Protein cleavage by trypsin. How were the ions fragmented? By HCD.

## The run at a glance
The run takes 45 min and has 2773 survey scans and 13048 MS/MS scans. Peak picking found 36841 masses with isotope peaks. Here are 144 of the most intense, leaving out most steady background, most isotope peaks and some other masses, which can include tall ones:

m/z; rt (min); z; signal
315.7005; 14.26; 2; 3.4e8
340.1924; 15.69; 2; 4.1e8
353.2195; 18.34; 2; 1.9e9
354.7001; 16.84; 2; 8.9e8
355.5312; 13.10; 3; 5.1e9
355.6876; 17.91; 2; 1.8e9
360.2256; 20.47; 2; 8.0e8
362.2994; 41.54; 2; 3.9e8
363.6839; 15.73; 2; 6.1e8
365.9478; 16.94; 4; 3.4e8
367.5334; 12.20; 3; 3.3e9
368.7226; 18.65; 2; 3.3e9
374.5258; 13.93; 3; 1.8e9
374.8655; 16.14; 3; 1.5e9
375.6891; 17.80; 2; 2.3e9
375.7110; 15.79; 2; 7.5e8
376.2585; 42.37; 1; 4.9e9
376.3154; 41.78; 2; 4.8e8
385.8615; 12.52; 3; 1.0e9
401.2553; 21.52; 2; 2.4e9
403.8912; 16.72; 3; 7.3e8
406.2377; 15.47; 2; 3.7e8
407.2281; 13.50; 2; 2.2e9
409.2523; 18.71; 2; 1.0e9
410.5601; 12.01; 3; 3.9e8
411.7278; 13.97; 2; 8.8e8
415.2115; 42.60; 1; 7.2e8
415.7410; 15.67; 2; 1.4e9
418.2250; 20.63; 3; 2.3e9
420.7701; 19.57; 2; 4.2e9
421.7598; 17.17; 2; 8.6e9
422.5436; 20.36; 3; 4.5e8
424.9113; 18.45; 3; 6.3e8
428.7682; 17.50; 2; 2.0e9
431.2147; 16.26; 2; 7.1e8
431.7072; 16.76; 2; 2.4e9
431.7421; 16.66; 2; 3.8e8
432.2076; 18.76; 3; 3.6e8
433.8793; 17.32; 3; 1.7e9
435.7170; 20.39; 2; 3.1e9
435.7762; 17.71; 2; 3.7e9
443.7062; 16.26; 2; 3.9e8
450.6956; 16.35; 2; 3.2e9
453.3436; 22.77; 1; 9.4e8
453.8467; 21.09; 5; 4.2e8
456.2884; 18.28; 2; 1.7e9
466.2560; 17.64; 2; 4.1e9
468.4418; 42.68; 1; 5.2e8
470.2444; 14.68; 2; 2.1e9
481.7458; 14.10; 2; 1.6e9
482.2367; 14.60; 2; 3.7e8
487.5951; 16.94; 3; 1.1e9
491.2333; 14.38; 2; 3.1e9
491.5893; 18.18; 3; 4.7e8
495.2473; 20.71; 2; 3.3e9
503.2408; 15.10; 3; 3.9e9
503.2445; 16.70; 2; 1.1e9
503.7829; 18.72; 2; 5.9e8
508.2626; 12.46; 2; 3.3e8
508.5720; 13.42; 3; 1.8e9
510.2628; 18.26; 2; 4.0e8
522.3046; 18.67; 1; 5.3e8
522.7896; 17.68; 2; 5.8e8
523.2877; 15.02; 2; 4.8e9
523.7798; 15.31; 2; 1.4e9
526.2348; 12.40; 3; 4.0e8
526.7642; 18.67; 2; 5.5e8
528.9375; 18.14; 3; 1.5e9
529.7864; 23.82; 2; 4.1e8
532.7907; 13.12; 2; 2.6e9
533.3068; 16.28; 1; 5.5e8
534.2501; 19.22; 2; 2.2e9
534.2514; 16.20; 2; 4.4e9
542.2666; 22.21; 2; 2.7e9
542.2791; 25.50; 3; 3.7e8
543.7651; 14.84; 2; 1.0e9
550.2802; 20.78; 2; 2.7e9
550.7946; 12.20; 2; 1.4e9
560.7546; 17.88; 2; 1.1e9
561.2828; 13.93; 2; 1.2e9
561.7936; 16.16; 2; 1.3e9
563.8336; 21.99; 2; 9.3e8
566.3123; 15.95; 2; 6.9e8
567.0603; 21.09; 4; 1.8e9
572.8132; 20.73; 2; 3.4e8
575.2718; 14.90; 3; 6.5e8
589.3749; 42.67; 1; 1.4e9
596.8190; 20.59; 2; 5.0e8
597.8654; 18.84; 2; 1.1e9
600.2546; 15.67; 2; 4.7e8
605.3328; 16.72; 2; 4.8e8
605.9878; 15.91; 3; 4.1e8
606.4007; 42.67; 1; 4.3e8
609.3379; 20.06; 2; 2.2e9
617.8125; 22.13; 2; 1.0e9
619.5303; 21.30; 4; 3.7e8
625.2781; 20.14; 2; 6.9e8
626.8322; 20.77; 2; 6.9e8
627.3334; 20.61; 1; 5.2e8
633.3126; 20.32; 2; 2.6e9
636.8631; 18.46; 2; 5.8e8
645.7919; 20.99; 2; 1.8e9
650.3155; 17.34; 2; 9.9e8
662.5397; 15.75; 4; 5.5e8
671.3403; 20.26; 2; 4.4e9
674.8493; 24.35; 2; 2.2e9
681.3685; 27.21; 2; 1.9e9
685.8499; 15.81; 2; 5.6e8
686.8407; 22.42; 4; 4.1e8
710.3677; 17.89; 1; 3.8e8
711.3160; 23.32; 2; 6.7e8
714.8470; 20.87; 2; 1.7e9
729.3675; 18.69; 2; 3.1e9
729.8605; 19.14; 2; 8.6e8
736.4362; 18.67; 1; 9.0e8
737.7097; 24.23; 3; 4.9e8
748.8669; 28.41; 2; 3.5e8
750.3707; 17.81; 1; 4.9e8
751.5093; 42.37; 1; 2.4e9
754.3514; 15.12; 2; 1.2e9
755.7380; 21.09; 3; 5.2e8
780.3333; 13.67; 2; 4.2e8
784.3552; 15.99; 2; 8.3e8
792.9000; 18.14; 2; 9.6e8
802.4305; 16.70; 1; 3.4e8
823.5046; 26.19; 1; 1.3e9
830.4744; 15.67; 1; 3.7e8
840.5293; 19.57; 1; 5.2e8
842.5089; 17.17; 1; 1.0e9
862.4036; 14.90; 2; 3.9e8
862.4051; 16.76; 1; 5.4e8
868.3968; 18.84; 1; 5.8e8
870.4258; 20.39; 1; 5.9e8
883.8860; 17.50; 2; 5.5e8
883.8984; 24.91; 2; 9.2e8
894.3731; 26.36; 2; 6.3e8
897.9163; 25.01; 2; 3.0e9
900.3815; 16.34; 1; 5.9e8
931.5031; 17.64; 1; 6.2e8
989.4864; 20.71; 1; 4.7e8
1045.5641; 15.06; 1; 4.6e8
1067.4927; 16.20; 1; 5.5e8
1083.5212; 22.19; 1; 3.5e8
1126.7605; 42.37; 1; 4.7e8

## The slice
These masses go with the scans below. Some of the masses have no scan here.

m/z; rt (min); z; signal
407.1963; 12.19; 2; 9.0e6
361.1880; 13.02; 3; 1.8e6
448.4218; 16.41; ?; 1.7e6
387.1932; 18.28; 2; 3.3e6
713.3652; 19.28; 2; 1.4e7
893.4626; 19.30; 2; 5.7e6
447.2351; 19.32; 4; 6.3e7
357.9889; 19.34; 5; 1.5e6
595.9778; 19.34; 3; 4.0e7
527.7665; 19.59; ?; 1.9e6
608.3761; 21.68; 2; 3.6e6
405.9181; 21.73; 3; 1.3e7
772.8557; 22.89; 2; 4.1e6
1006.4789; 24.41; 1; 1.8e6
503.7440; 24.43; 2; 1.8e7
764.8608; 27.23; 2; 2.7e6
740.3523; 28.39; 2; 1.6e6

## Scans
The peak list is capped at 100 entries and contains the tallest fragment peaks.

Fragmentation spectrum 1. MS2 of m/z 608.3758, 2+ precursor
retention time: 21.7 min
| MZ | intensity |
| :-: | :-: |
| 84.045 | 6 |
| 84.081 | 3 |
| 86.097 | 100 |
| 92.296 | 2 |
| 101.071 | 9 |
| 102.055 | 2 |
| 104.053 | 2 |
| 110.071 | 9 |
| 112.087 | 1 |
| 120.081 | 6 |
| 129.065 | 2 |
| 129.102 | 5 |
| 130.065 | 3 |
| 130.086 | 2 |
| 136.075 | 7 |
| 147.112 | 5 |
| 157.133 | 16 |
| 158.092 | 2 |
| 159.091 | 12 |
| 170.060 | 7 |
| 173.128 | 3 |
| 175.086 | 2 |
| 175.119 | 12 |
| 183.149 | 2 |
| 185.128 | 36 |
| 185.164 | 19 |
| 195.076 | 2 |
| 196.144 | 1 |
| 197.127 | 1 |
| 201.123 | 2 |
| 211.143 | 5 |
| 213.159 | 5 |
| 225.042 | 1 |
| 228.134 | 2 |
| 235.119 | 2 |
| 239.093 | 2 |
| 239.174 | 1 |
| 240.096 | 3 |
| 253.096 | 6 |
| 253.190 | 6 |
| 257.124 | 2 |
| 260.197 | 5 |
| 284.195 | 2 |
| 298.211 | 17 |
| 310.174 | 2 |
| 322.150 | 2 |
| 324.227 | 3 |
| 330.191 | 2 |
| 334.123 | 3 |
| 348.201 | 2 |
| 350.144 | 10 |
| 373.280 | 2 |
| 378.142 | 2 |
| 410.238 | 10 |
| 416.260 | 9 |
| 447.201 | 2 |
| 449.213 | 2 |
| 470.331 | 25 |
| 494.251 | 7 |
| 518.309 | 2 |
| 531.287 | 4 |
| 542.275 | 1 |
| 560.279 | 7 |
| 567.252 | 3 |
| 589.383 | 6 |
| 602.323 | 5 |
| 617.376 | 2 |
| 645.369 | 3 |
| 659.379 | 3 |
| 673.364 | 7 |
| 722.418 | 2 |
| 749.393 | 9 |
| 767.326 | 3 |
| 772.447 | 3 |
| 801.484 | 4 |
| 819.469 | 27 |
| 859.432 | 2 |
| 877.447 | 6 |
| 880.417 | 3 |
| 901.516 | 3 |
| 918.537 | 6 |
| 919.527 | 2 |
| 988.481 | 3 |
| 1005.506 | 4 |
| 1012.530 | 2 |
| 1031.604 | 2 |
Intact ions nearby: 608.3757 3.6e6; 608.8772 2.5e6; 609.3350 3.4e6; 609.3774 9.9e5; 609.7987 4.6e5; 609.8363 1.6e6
Fragment assignments:
m/z 147.11: y1 +K
m/z 260.20: y2 +L
m/z 373.28: y3 +L
m/z 470.33: y4 +P
m/z 722.42: y6 +DH
m/z 819.47: y7 +P
m/z 410.24: y7^2
m/z 918.54: y8 +V
m/z 185.13: b2 +LA
m/z 298.21: b3 +I
m/z 129.10: y1-H2O
m/z 130.09: y1-NH3
m/z 901.52: y8-NH3
m/z 157.13: a2
m/z 183.15: PL-CO internal
m/z 197.13: VP internal
m/z 211.14: PL internal
m/z 235.12: HP internal
m/z 284.20: AIV internal
m/z 324.23: PLL internal
m/z 348.20: HPL internal
m/z 350.14: PDH internal
m/z 449.21: VPDH internal
m/z 560.28: PDHPL internal
m/z 673.36: PDHPLL internal
m/z 84.08: Imm-K-NH3
m/z 86.10: Imm-L/I
m/z 110.07: Imm-H
Peptide call: LAIVPDHPLLK, 0.99
Likely also present: LVQQFADAGIR/2 at m/z 609.33, with y1 175.12, b2 213.16, y4 416.26, y5 531.29, y6 602.32, y7 749.39, y8 877.45, y9 1005.51

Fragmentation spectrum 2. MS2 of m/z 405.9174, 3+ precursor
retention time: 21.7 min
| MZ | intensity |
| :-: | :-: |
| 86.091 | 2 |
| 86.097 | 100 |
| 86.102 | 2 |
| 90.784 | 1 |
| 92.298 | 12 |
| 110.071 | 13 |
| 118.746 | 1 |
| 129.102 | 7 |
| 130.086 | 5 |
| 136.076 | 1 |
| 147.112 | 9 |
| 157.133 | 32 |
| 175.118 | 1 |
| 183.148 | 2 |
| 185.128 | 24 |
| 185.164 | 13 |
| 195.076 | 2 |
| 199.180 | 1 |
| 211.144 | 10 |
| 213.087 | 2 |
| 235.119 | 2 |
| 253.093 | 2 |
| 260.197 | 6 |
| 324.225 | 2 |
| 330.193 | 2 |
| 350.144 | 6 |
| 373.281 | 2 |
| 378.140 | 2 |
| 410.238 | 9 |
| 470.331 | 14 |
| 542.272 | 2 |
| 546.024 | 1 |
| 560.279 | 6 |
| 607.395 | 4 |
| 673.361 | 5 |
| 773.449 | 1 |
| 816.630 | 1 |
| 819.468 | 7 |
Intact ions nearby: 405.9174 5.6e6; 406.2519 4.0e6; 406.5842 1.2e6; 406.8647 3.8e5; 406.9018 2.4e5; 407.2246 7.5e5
Same neutral mass as scan 1, in a different charge state and at about the same time. Shared peaks include that scan's b2, y1, y2, y3, y4, y7 and y7^2.
Fragment assignments:
m/z 147.11: y1 +K
m/z 260.20: y2 +L
m/z 373.28: y3 +L
m/z 470.33: y4 +P
m/z 607.40: y5 +H
m/z 819.47: y7 +PD
m/z 410.24: y7^2
m/z 185.13: b2 +LA
m/z 129.10: y1-H2O
m/z 130.09: y1-NH3
m/z 157.13: a2
m/z 183.15: PL-CO internal
m/z 211.14: PL internal
m/z 213.09: PD internal
m/z 235.12: HP internal
m/z 253.09: DH internal
m/z 324.23: PLL internal
m/z 350.14: PDH internal
m/z 560.28: PDHPL internal
m/z 673.36: PDHPLL internal
m/z 86.10: Imm-L/I
m/z 110.07: Imm-H
Peptide call: LAIVPDHPLLK, 0.90

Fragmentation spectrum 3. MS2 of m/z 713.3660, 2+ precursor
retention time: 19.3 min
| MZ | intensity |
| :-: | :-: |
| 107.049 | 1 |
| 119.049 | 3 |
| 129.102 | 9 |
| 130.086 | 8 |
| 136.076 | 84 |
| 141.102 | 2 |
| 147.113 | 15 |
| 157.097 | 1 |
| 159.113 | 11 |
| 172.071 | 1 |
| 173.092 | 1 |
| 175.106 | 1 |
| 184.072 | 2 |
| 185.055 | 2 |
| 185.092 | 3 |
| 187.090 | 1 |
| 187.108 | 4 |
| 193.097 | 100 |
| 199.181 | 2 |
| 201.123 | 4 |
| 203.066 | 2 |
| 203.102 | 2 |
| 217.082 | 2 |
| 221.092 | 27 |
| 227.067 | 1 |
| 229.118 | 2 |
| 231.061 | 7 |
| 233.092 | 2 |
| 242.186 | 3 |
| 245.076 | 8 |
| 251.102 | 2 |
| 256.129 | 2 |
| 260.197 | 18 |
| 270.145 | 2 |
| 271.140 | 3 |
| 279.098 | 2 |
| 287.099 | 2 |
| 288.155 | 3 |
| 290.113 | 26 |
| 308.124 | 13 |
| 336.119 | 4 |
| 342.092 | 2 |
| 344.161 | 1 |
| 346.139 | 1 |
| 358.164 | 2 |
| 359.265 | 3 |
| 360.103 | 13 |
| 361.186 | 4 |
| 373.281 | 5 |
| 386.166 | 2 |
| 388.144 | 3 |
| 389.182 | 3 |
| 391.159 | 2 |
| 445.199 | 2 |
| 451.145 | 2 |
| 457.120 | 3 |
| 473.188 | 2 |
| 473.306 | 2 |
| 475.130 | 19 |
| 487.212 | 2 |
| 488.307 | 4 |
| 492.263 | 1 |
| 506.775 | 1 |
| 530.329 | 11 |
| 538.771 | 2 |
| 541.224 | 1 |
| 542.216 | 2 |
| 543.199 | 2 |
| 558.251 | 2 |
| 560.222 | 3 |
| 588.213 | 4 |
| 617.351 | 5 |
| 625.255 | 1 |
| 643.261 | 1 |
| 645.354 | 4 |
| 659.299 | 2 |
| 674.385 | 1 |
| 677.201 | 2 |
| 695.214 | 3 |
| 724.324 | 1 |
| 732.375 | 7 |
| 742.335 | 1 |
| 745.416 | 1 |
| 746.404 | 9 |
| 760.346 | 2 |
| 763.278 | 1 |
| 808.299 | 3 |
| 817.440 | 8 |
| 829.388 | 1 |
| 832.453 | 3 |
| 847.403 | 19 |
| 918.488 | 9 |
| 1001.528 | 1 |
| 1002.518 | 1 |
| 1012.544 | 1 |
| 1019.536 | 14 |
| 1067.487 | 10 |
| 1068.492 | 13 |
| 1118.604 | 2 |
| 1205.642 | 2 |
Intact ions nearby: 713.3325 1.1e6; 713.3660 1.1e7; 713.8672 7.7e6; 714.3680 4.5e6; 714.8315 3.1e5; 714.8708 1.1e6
Fragment assignments:
m/z 147.11: y1 +K
m/z 260.20: y2 +L
m/z 359.27: y3 +V
m/z 473.31: y4 +N
m/z 530.33: y5 +G
m/z 645.35: y6 +D
m/z 746.40: y7 +T
m/z 817.44: y8 +A
m/z 918.49: y9 +T
m/z 1019.54: y10 +T
m/z 1118.60: y11 +V
m/z 1205.64: y12 +S
m/z 221.09: b2 +GY
m/z 308.12: b3 +S
m/z 129.10: y1-H2O
m/z 130.09: y1-NH3
m/z 242.19: y2-H2O
m/z 1001.53: y10-H2O
m/z 1002.52: y10-NH3
m/z 290.11: b3-H2O
m/z 389.18: b4-H2O
m/z 193.10: a2
m/z 159.11: SV-CO internal
m/z 172.07: GN internal
m/z 173.09: TA internal
m/z 175.11: TT-CO internal
m/z 185.09: TT-H2O internal
m/z 187.11: SV internal
m/z 201.12: VT internal
m/z 203.10: TT internal
m/z 217.08: TD internal
m/z 233.09: YS-H2O internal
m/z 251.10: YS internal
m/z 270.15: SVT-H2O internal
m/z 271.14: GNV internal
m/z 287.10: DGN internal
m/z 288.16: SVT internal
m/z 386.17: DGNV internal
m/z 388.14: TDGN internal
m/z 136.08: Imm-Y
Peptide call: GYSVTTATDGNVLK, 0.99

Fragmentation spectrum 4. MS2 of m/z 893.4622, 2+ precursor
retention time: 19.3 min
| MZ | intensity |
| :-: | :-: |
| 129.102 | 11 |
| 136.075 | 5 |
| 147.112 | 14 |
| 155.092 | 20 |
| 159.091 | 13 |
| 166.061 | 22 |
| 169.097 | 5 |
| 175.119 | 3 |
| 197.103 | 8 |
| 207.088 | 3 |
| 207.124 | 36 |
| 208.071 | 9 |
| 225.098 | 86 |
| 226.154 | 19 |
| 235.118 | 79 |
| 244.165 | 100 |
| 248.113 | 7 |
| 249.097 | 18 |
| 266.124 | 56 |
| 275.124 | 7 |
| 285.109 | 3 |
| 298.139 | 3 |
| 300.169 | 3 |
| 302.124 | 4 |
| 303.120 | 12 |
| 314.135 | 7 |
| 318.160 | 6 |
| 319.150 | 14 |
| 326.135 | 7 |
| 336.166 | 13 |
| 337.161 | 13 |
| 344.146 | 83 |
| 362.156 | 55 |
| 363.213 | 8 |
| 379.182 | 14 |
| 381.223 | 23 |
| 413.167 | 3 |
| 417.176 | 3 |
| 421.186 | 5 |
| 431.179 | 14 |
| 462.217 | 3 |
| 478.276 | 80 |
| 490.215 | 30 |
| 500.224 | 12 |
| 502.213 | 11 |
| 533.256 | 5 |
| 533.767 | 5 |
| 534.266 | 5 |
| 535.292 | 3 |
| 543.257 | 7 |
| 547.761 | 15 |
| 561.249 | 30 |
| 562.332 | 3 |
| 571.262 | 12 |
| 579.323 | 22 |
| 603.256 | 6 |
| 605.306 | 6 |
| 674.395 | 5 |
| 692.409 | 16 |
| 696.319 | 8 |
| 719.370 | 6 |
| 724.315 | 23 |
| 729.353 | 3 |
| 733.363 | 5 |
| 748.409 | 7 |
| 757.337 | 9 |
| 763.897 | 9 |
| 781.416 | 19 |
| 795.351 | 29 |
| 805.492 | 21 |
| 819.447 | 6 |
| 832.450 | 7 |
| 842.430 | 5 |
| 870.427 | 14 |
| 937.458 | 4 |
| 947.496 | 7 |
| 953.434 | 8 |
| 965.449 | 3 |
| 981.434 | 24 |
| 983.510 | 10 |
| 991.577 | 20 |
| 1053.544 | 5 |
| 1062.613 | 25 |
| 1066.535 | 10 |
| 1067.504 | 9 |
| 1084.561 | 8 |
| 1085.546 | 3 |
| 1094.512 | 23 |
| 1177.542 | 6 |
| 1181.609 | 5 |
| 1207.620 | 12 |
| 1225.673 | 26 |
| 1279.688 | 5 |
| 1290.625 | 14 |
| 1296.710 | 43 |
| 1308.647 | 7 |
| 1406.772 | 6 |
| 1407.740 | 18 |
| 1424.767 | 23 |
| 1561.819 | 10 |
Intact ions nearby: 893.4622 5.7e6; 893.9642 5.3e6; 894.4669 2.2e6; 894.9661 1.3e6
Fragment assignments:
m/z 147.11: y1 +K
m/z 244.17: y2 +P
m/z 381.22: y3 +H
m/z 478.28: y4 +P
m/z 579.32: y5 +T
m/z 692.41: y6 +L
m/z 805.49: y7 +L
m/z 991.58: y8 +W
m/z 1062.61: y9 +A
m/z 1225.67: y10 +Y
m/z 1296.71: y11 +A
m/z 1424.77: y12 +Q
m/z 1561.82: y13 +H
m/z 781.42: y13^2
m/z 225.10: b2 +SH
m/z 362.16: b3 +H
m/z 490.22: b4 +Q
m/z 561.25: b5 +A
m/z 724.32: b6 +Y
m/z 795.35: b7 +A
m/z 981.43: b8 +W
m/z 1094.51: b9 +L
m/z 547.76: b9^2
m/z 1308.65: b11 +LT
m/z 129.10: y1-H2O
m/z 226.15: y2-H2O
m/z 363.21: y3-H2O
m/z 674.40: y6-H2O
m/z 1279.69: y11-NH3
m/z 1407.74: y12-NH3
m/z 207.09: b2-H2O
m/z 344.15: b3-H2O
m/z 1290.63: b11-H2O
m/z 197.10: a2
m/z 462.22: a4
m/z 533.26: a5
m/z 696.32: a6
m/z 953.43: a8
m/z 207.12: PH-CO internal
m/z 235.12: PH internal
m/z 266.12: HQ internal
m/z 275.12: HH internal
m/z 300.17: WL internal
m/z 336.17: TPH internal
m/z 337.16: HQA internal
m/z 421.19: YAW internal
m/z 500.22: HQAY internal
m/z 534.27: YAWL internal
m/z 136.08: Imm-Y
m/z 159.09: Imm-W
Peptide call: SHHQAYAWLLTPHPK, 0.99

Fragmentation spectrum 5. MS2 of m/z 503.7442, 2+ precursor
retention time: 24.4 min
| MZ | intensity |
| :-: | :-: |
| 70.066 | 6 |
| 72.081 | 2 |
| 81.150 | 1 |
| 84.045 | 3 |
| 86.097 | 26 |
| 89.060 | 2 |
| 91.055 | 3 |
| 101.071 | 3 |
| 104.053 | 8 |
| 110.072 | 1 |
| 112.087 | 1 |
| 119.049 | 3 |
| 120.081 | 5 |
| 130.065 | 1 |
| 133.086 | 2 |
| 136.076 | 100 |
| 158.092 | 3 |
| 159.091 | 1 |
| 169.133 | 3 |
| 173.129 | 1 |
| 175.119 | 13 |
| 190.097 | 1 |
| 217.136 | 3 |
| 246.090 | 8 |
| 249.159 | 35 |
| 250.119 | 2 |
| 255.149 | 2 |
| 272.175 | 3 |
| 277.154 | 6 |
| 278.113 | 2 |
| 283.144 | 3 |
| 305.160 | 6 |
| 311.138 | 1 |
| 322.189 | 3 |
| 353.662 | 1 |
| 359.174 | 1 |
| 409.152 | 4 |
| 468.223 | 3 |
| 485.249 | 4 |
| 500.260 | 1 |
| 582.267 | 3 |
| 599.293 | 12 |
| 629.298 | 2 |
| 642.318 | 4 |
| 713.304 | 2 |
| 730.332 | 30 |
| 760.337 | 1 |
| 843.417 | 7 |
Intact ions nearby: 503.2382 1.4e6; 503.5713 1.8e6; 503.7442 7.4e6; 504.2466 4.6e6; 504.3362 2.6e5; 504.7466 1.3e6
Fragment assignments:
m/z 175.12: y1 +R
m/z 322.19: y2 +F
m/z 485.25: y3 +Y
m/z 599.29: y4 +N
m/z 730.33: y5 +M
m/z 843.42: y6 +L
m/z 277.15: b2 +YL
m/z 158.09: y1-NH3
m/z 305.16: y2-NH3
m/z 468.22: y3-NH3
m/z 582.27: y4-NH3
m/z 713.30: y5-NH3
m/z 249.16: a2
m/z 246.09: MN internal
m/z 250.12: NY-CO internal
m/z 278.11: NY internal
m/z 283.14: YF-CO internal
m/z 311.14: YF internal
m/z 359.17: LMN internal
m/z 409.15: MNY internal
m/z 86.10: Imm-L/I
m/z 104.05: Imm-M
m/z 112.09: Imm-R-NH3
m/z 120.08: Imm-F
m/z 136.08: Imm-Y
Peptide call: YLMNYFR, 0.99

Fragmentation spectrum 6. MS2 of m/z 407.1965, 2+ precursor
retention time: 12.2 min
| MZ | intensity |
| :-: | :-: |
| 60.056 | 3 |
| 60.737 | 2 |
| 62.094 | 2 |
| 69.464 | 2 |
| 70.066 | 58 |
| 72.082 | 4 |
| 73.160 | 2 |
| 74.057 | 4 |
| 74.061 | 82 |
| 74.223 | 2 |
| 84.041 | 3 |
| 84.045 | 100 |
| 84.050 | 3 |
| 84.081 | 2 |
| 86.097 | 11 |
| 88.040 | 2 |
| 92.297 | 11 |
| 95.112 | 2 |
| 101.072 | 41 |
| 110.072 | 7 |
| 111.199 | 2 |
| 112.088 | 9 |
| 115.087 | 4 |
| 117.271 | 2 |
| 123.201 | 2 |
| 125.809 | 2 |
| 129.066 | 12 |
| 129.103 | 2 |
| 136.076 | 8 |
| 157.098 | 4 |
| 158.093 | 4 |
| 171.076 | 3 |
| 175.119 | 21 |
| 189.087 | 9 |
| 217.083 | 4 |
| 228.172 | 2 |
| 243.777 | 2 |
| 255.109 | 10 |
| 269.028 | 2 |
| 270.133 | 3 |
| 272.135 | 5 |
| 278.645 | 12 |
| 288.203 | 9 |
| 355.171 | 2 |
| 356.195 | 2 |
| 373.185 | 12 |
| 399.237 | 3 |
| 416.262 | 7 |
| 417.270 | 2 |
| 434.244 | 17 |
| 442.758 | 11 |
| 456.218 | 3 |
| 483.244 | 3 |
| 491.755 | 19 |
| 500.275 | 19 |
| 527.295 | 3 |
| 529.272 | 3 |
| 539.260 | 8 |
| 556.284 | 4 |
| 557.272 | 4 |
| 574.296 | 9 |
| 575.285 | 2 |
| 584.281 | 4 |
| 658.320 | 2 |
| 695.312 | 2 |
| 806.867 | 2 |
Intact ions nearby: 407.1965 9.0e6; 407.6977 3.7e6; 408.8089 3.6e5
Fragment assignments: none made
Peptide call: not identified

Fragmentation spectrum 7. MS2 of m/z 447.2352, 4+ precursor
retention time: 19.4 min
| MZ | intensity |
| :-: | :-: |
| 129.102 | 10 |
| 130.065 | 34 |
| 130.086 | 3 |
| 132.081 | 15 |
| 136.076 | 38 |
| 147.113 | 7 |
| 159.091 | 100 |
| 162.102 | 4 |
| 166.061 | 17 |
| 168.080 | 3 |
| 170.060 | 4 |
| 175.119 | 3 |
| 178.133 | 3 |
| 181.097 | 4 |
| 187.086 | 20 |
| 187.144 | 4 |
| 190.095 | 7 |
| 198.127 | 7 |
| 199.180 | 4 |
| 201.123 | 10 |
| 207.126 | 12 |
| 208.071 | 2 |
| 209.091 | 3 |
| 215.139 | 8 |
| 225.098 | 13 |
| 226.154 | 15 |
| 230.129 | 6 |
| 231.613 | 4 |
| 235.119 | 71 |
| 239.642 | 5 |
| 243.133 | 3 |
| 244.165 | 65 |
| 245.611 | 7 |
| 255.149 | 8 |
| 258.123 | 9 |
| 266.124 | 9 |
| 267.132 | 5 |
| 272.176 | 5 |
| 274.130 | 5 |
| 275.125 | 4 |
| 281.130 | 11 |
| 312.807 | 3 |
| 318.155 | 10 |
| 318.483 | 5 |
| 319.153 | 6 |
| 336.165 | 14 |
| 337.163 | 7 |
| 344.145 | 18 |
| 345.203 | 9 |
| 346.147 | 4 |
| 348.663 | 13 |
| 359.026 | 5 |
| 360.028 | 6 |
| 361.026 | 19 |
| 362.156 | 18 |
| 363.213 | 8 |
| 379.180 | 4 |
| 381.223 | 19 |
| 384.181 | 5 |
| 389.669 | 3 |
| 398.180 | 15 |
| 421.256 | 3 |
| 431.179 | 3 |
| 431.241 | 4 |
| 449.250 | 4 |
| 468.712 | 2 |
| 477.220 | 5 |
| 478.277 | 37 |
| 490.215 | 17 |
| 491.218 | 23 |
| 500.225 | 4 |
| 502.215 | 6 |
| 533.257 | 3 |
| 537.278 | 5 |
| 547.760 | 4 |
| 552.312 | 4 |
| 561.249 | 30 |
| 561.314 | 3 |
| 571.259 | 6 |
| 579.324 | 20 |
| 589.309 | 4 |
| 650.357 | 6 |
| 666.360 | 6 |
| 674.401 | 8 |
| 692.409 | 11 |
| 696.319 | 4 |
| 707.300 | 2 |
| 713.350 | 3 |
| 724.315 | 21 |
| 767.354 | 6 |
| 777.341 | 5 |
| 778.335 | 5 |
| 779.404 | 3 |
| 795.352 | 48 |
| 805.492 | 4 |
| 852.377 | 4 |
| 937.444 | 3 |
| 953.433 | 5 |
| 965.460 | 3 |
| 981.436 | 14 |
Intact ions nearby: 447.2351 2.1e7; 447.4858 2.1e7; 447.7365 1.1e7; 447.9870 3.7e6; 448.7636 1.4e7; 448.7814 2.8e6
The same neutral mass as scan 4, at another charge and at about the same time. The peaks in common include scan 4's b9^2, y1, y2, y3, y4, y5, y6 and y7.
Fragment assignments:
m/z 147.11: y1 +K
m/z 244.17: y2 +P
m/z 381.22: y3 +H
m/z 478.28: y4 +P
m/z 239.64: y4^2
m/z 579.32: y5 +T
m/z 692.41: y6 +L
m/z 805.49: y7 +L
m/z 225.10: b2 +SH
m/z 362.16: b3 +H
m/z 490.22: b4 +Q
m/z 245.61: b4^2
m/z 561.25: b5 +A
m/z 281.13: b5^2
m/z 724.32: b6 +Y
m/z 795.35: b7 +A
m/z 398.18: b7^2
m/z 981.44: b8 +W
m/z 491.22: b8^2
m/z 547.76: b9^2 +L
m/z 129.10: y1-H2O
m/z 130.09: y1-NH3
m/z 226.15: y2-H2O
m/z 363.21: y3-H2O
m/z 561.31: y5-H2O
m/z 674.40: y6-H2O
m/z 344.15: b3-H2O
m/z 777.34: b7-H2O
m/z 389.67: b7-NH3^2
m/z 533.26: a5
m/z 696.32: a6
m/z 767.35: a7
m/z 953.43: a8
m/z 187.14: LT-CO internal
m/z 215.14: LT internal
m/z 230.13: AW-CO internal
m/z 235.12: PH internal
m/z 258.12: AW internal
m/z 266.12: HQ internal
m/z 275.13: HH internal
m/z 318.16: TPH-H2O internal
m/z 336.17: TPH internal
m/z 337.16: HQA internal
m/z 449.25: LTPH internal
m/z 500.23: HQAY internal
m/z 136.08: Imm-Y
m/z 159.09: Imm-W
Peptide call: SHHQAYAWLLTPHPK, 0.99

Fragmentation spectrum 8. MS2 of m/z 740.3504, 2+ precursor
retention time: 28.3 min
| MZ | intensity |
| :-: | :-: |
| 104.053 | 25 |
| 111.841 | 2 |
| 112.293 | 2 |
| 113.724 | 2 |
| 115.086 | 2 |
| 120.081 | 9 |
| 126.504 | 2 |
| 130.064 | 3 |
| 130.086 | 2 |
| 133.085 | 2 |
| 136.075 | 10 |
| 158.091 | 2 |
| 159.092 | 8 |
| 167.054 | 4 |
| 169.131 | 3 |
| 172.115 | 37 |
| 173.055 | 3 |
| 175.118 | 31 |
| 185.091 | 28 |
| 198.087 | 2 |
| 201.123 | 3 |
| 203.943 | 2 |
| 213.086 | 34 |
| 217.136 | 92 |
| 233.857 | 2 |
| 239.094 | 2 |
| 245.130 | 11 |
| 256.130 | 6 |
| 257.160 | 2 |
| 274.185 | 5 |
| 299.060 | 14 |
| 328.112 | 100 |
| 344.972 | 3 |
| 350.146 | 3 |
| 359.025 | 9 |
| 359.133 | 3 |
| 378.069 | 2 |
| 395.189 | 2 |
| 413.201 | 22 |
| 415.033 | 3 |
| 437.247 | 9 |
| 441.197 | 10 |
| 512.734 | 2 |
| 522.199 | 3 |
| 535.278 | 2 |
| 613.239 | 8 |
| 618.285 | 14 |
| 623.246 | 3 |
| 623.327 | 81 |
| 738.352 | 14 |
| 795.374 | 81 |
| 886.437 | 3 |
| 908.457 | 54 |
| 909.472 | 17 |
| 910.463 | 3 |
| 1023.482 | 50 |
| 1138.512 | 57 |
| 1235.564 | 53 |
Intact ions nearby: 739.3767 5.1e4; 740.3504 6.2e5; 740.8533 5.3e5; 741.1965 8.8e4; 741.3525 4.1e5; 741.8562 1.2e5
Fragment assignments:
m/z 175.12: y1 +R
m/z 274.19: y2 +V
m/z 437.25: y3 +Y
m/z 623.33: y4 +W
m/z 738.35: y5 +D
m/z 795.37: y6 +G
m/z 908.46: y7 +I
m/z 1023.48: y8 +D
m/z 1138.51: y9 +D
m/z 1235.56: y10 +P
m/z 618.29: y10^2
m/z 245.13: b2 +ML
m/z 158.09: y1-NH3
m/z 257.16: y2-NH3
m/z 217.14: a2
m/z 173.06: GD internal
m/z 185.09: PD-CO internal
m/z 213.09: PD internal
m/z 328.11: PDD internal
m/z 350.15: WY internal
m/z 359.13: GDW internal
m/z 441.20: LPDD internal
m/z 613.24: PDDIGD internal
m/z 104.05: Imm-M
m/z 136.08: Imm-Y
m/z 159.09: Imm-W
Peptide call: MLPDDIGDWYVR, 0.99

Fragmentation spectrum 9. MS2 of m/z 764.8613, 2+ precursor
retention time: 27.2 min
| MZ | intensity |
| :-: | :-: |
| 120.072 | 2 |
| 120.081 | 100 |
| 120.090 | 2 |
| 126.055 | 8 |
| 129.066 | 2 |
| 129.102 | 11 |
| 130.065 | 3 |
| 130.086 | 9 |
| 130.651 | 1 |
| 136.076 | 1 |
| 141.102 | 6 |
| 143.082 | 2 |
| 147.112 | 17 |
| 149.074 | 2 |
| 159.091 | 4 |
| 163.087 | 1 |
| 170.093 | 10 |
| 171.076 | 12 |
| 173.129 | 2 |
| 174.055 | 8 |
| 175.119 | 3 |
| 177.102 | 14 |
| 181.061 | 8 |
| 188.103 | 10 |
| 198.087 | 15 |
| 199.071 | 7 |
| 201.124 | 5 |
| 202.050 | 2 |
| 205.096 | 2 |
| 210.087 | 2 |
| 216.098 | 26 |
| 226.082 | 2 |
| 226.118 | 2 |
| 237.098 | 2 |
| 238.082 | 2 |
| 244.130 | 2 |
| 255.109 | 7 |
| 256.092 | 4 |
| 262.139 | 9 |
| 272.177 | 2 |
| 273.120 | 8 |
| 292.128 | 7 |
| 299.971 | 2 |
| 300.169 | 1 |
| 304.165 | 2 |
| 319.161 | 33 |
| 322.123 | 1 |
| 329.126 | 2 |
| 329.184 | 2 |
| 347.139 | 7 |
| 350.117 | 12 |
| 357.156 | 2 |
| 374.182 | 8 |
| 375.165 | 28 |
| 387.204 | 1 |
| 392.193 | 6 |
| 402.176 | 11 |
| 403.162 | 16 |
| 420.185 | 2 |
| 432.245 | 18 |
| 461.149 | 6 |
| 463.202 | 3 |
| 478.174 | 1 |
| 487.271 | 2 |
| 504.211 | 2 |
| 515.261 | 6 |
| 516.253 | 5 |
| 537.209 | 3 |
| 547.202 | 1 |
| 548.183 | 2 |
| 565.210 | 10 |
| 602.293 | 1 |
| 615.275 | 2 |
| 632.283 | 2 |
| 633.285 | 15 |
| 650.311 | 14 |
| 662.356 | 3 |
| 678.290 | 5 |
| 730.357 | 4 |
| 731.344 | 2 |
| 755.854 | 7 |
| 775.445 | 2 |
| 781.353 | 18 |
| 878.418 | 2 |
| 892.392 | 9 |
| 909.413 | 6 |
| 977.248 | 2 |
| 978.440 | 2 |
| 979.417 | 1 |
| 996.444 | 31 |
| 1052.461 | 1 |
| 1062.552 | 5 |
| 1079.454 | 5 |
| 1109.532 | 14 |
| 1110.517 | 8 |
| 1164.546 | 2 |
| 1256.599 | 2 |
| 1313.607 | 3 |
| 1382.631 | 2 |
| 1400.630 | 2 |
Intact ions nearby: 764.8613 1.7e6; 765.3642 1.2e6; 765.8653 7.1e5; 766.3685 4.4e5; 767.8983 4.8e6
Fragment assignments:
m/z 147.11: y1 +K
m/z 262.14: y2 +D
m/z 319.16: y3 +G
m/z 432.25: y4 +I
m/z 650.31: y5 +W[Dioxidation]
m/z 781.35: y6 +M
m/z 909.41: y7 +Q
m/z 996.44: y8 +S
m/z 1109.53: y9 +L
m/z 1256.60: y10 +F
m/z 1313.61: y11 +G
m/z 216.10: b2 +QS
m/z 273.12: b3 +G
m/z 420.19: b4 +F
m/z 129.10: y1-H2O
m/z 130.09: y1-NH3
m/z 244.13: y2-H2O
m/z 633.29: y5-NH3
m/z 892.39: y7-NH3
m/z 978.44: y8-H2O
m/z 979.42: y8-NH3
m/z 198.09: b2-H2O
m/z 199.07: b2-NH3
m/z 255.11: b3-H2O
m/z 256.09: b3-NH3
m/z 402.18: b4-H2O
m/z 403.16: b4-NH3
m/z 515.26: b5-H2O
m/z 602.29: b6-H2O
m/z 730.36: b7-H2O
m/z 1079.45: b9-H2O
m/z 188.10: a2
m/z 392.19: a4
m/z 755.85: parent-H2O^2
m/z 173.13: LS-CO internal
m/z 177.10: GF-CO internal
m/z 201.12: LS internal
m/z 205.10: GF internal
m/z 292.13: SGF internal
m/z 322.12: MW[Dioxidation]-CO internal
m/z 329.13: SQM-H2O internal
m/z 329.18: LSQ internal
m/z 347.14: SQM internal
m/z 350.12: MW[Dioxidation] internal
m/z 463.20: MW[Dioxidation]I internal
m/z 478.17: QMW[Dioxidation] internal
m/z 504.21: W[Dioxidation]IGD internal
m/z 565.21: SQMW[Dioxidation] internal
m/z 120.08: Imm-F
m/z 159.09: Imm-W
Peptide call: QSGFLSQMW[Dioxidation]IGDK, 0.90

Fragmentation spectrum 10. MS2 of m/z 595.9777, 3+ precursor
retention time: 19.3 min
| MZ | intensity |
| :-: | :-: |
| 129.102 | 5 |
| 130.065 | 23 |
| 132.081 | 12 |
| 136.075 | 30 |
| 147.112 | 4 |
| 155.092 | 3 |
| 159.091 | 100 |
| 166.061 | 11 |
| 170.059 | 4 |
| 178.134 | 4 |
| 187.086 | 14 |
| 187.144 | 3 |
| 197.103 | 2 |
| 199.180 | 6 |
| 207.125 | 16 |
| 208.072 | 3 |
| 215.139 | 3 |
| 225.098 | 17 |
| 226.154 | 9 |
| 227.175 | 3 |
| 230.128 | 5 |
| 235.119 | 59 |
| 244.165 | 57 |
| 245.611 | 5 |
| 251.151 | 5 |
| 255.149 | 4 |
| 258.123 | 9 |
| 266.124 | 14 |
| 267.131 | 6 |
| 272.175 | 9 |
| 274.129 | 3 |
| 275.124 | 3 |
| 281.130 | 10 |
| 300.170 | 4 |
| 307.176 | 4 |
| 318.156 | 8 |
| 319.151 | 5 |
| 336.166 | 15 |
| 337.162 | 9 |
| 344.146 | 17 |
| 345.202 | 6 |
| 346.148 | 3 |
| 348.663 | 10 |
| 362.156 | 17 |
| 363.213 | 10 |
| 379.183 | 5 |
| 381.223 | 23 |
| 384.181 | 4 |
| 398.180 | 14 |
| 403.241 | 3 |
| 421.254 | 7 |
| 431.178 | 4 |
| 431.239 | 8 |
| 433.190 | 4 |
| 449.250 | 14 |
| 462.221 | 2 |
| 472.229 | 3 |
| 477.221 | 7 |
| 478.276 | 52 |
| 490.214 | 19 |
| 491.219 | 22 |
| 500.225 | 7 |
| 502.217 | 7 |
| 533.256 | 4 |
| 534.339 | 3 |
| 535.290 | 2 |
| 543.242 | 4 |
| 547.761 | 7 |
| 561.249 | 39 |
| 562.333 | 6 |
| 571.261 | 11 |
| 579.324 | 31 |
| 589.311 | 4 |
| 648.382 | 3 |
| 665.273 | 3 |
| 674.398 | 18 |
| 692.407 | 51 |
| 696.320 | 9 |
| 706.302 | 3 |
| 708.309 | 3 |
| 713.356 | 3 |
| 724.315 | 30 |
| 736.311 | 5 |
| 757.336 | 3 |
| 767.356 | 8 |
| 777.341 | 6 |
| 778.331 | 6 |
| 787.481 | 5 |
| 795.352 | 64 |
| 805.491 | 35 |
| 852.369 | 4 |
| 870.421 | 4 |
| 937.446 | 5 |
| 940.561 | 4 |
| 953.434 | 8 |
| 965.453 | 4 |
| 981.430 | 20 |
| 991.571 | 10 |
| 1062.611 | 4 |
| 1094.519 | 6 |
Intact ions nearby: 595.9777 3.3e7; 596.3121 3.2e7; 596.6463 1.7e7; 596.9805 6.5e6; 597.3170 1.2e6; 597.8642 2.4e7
Same neutral mass as scan 7, at another charge and at about the same time. The peaks in common include scan 7's b9^2, y1, y2, y3, y4, y5, y6 and y7.
Fragment assignments:
m/z 147.11: y1 +K
m/z 244.17: y2 +P
m/z 381.22: y3 +H
m/z 478.28: y4 +P
m/z 579.32: y5 +T
m/z 692.41: y6 +L
m/z 805.49: y7 +L
m/z 991.57: y8 +W
m/z 1062.61: y9 +A
m/z 225.10: b2 +SH
m/z 362.16: b3 +H
m/z 490.21: b4 +Q
m/z 245.61: b4^2
m/z 561.25: b5 +A
m/z 281.13: b5^2
m/z 724.32: b6 +Y
m/z 795.35: b7 +A
m/z 398.18: b7^2
m/z 981.43: b8 +W
m/z 491.22: b8^2
m/z 1094.52: b9 +L
m/z 547.76: b9^2
m/z 129.10: y1-H2O
m/z 226.15: y2-H2O
m/z 363.21: y3-H2O
m/z 674.40: y6-H2O
m/z 787.48: y7-H2O
m/z 344.15: b3-H2O
m/z 543.24: b5-H2O
m/z 706.30: b6-H2O
m/z 777.34: b7-H2O
m/z 778.33: b7-NH3
m/z 197.10: a2
m/z 462.22: a4
m/z 533.26: a5
m/z 696.32: a6
m/z 767.36: a7
m/z 953.43: a8
m/z 187.14: LT-CO internal
m/z 199.18: LL-CO internal
m/z 207.13: PH-CO internal
m/z 215.14: LT internal
m/z 227.18: LL internal
m/z 230.13: AW-CO internal
m/z 235.12: PH internal
m/z 258.12: AW internal
m/z 266.12: HQ internal
m/z 272.18: WL-CO internal
m/z 275.12: HH internal
m/z 300.17: WL internal
m/z 318.16: TPH-H2O internal
m/z 336.17: TPH internal
m/z 337.16: HQA internal
m/z 449.25: LTPH internal
m/z 500.23: HQAY internal
m/z 136.08: Imm-Y
m/z 159.09: Imm-W
Peptide call: SHHQAYAWLLTPHPK, 0.99

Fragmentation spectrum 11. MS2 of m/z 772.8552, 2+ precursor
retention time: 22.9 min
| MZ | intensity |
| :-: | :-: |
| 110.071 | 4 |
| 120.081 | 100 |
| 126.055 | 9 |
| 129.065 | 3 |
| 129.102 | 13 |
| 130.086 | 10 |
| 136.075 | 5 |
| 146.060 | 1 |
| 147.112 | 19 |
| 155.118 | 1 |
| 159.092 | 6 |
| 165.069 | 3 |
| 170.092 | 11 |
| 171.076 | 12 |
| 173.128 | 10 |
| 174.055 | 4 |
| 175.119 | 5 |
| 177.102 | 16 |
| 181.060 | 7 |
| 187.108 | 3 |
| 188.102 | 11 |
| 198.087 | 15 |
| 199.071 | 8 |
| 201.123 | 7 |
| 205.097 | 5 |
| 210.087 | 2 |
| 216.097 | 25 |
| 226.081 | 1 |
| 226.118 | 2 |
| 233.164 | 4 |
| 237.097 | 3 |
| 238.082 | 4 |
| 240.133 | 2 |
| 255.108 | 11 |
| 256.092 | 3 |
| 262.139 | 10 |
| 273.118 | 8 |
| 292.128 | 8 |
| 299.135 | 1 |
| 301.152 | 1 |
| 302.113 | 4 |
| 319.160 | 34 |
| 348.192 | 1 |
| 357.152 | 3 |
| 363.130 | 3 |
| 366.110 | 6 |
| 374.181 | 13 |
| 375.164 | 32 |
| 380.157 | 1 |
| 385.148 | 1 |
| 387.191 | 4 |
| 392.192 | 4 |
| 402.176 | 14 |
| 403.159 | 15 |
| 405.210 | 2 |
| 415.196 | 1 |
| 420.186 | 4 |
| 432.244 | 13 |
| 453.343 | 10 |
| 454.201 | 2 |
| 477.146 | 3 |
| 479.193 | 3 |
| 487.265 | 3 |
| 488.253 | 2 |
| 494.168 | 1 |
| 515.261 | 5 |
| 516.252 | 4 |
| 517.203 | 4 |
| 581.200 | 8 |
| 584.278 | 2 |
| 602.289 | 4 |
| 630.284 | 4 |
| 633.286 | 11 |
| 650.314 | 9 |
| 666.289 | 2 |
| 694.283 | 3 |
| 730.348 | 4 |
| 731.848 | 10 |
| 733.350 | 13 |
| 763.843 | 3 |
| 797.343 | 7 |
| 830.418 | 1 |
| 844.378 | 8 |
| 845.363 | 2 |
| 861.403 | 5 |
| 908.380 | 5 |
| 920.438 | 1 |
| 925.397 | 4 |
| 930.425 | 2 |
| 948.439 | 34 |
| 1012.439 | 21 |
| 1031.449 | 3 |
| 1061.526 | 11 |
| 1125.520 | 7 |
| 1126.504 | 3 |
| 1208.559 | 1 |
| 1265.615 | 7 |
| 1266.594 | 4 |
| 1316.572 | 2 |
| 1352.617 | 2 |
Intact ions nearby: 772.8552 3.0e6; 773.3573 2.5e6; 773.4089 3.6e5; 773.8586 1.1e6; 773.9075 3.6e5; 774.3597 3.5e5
Compared with scan 9, this peptide measures about 15.99 Da heavier. Recurring here: that scan's b2, b3, b4, y1, y2, y3, y4 and y5. Moved by the same mass: scan 9's y6 to 797.34, y7 to 925.40, y8 to 1012.44, y9 to 1125.52.
Fragment assignments:
m/z 147.11: y1 +K
m/z 262.14: y2 +D
m/z 319.16: y3 +G
m/z 432.24: y4 +I
m/z 650.31: y5 +W[Dioxidation]
m/z 797.34: y6 +M[Oxidation]
m/z 925.40: y7 +Q
m/z 1012.44: y8 +S
m/z 1125.52: y9 +L
m/z 216.10: b2 +QS
m/z 273.12: b3 +G
m/z 420.19: b4 +F
m/z 129.10: y1-H2O
m/z 130.09: y1-NH3
m/z 301.15: y3-H2O
m/z 633.29: y5-NH3
m/z 733.35: y6-CH4SO
m/z 861.40: y7-CH4SO
m/z 908.38: y7-NH3
m/z 454.20: y7-H2O^2
m/z 948.44: y8-CH4SO
m/z 1061.53: y9-CH4SO
m/z 1265.62: y11-CH4SO
m/z 198.09: b2-H2O
m/z 199.07: b2-NH3
m/z 255.11: b3-H2O
m/z 256.09: b3-NH3
m/z 402.18: b4-H2O
m/z 403.16: b4-NH3
m/z 515.26: b5-H2O
m/z 602.29: b6-H2O
m/z 730.35: b7-H2O
m/z 188.10: a2
m/z 392.19: a4
m/z 763.84: parent-H2O^2
m/z 173.13: LS-CO internal
m/z 177.10: GF-CO internal
m/z 201.12: LS internal
m/z 205.10: GF internal
m/z 292.13: SGF internal
m/z 348.19: FLS internal
m/z 363.13: SQM[Oxidation] internal
m/z 366.11: M[Oxidation]W[Dioxidation] internal
m/z 405.21: SGFL internal
m/z 479.19: M[Oxidation]W[Dioxidation]I internal
m/z 494.17: QM[Oxidation]W[Dioxidation] internal
m/z 581.20: SQM[Oxidation]W[Dioxidation] internal
m/z 120.08: Imm-F
m/z 159.09: Imm-W
Peptide call: QSGFLSQM[Oxidation]W[Dioxidation]IGDK, 0.90

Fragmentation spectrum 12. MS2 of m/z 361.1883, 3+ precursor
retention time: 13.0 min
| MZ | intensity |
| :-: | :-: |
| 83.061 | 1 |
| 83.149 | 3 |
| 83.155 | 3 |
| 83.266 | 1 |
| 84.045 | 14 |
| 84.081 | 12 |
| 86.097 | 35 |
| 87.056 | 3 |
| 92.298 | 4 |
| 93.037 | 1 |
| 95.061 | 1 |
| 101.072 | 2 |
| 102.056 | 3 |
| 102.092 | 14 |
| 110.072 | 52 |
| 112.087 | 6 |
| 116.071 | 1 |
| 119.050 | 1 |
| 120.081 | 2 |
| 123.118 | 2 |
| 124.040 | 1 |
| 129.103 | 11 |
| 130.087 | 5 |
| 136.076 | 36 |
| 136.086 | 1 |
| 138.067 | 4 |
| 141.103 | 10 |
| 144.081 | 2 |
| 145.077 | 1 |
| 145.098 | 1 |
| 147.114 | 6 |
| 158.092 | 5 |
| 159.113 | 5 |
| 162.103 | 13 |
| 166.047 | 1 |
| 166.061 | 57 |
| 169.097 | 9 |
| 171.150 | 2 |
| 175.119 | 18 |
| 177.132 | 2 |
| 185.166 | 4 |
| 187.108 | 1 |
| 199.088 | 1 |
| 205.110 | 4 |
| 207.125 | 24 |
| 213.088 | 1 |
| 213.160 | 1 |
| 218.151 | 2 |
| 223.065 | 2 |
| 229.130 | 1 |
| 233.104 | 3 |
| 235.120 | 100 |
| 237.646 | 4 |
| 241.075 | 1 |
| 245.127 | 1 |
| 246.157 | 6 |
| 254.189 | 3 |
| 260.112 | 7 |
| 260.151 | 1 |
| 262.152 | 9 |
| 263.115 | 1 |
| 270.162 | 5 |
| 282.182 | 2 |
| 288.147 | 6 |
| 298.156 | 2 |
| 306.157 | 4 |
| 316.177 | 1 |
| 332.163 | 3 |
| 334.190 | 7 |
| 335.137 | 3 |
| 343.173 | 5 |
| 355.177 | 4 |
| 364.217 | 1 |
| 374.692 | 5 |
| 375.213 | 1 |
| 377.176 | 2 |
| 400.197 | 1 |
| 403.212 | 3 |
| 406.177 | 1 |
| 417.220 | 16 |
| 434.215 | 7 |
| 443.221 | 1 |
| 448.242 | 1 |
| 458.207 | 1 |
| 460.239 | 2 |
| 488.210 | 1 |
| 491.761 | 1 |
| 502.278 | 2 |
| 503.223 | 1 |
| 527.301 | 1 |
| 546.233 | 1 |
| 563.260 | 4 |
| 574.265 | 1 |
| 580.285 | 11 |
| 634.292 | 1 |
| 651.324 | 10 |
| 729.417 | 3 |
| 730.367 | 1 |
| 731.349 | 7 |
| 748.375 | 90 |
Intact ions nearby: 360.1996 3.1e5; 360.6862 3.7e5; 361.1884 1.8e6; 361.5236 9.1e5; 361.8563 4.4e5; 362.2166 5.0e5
Fragment assignments:
m/z 175.12: y1 +R
m/z 246.16: y2 +A
m/z 417.22: y4 +GN
m/z 580.29: y5 +Y
m/z 651.32: y6 +A
m/z 748.38: y7 +P
m/z 374.69: y7^2
m/z 443.22: y8^2 +H
m/z 334.19: b3 +VPH
m/z 502.28: b5 +PA
m/z 158.09: y1-NH3
m/z 229.13: y2-NH3
m/z 343.17: y3-NH3
m/z 400.20: y4-NH3
m/z 563.26: y5-NH3
m/z 634.29: y6-NH3
m/z 731.35: y7-NH3
m/z 316.18: b3-H2O
m/z 306.16: HPA internal
m/z 332.16: PAY internal
m/z 335.14: YGN internal
m/z 403.21: PHPA internal
m/z 503.22: PAYGN internal
m/z 574.27: PAYGNA internal
m/z 87.06: Imm-N
m/z 110.07: Imm-H
m/z 112.09: Imm-R-NH3
m/z 136.08: Imm-Y
Peptide call: VPHPAYGNAR, 0.99

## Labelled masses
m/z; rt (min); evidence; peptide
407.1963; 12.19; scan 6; not assigned
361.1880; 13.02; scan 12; VPHPAYGNAR
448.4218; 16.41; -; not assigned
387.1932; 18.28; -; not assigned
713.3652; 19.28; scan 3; GYSVTTATDGNVLK
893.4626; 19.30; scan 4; SHHQAYAWLLTPHPK
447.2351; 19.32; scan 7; SHHQAYAWLLTPHPK
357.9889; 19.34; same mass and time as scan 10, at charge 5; SHHQAYAWLLTPHPK
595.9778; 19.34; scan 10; SHHQAYAWLLTPHPK
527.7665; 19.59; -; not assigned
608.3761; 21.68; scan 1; LAIVPDHPLLK
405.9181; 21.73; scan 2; LAIVPDHPLLK
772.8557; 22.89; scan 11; QSGFLSQM[Oxidation]W[Dioxidation]IGDK
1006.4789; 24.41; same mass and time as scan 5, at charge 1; YLMNYFR
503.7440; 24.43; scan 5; YLMNYFR
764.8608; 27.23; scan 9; QSGFLSQMW[Dioxidation]IGDK
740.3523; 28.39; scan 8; MLPDDIGDWYVR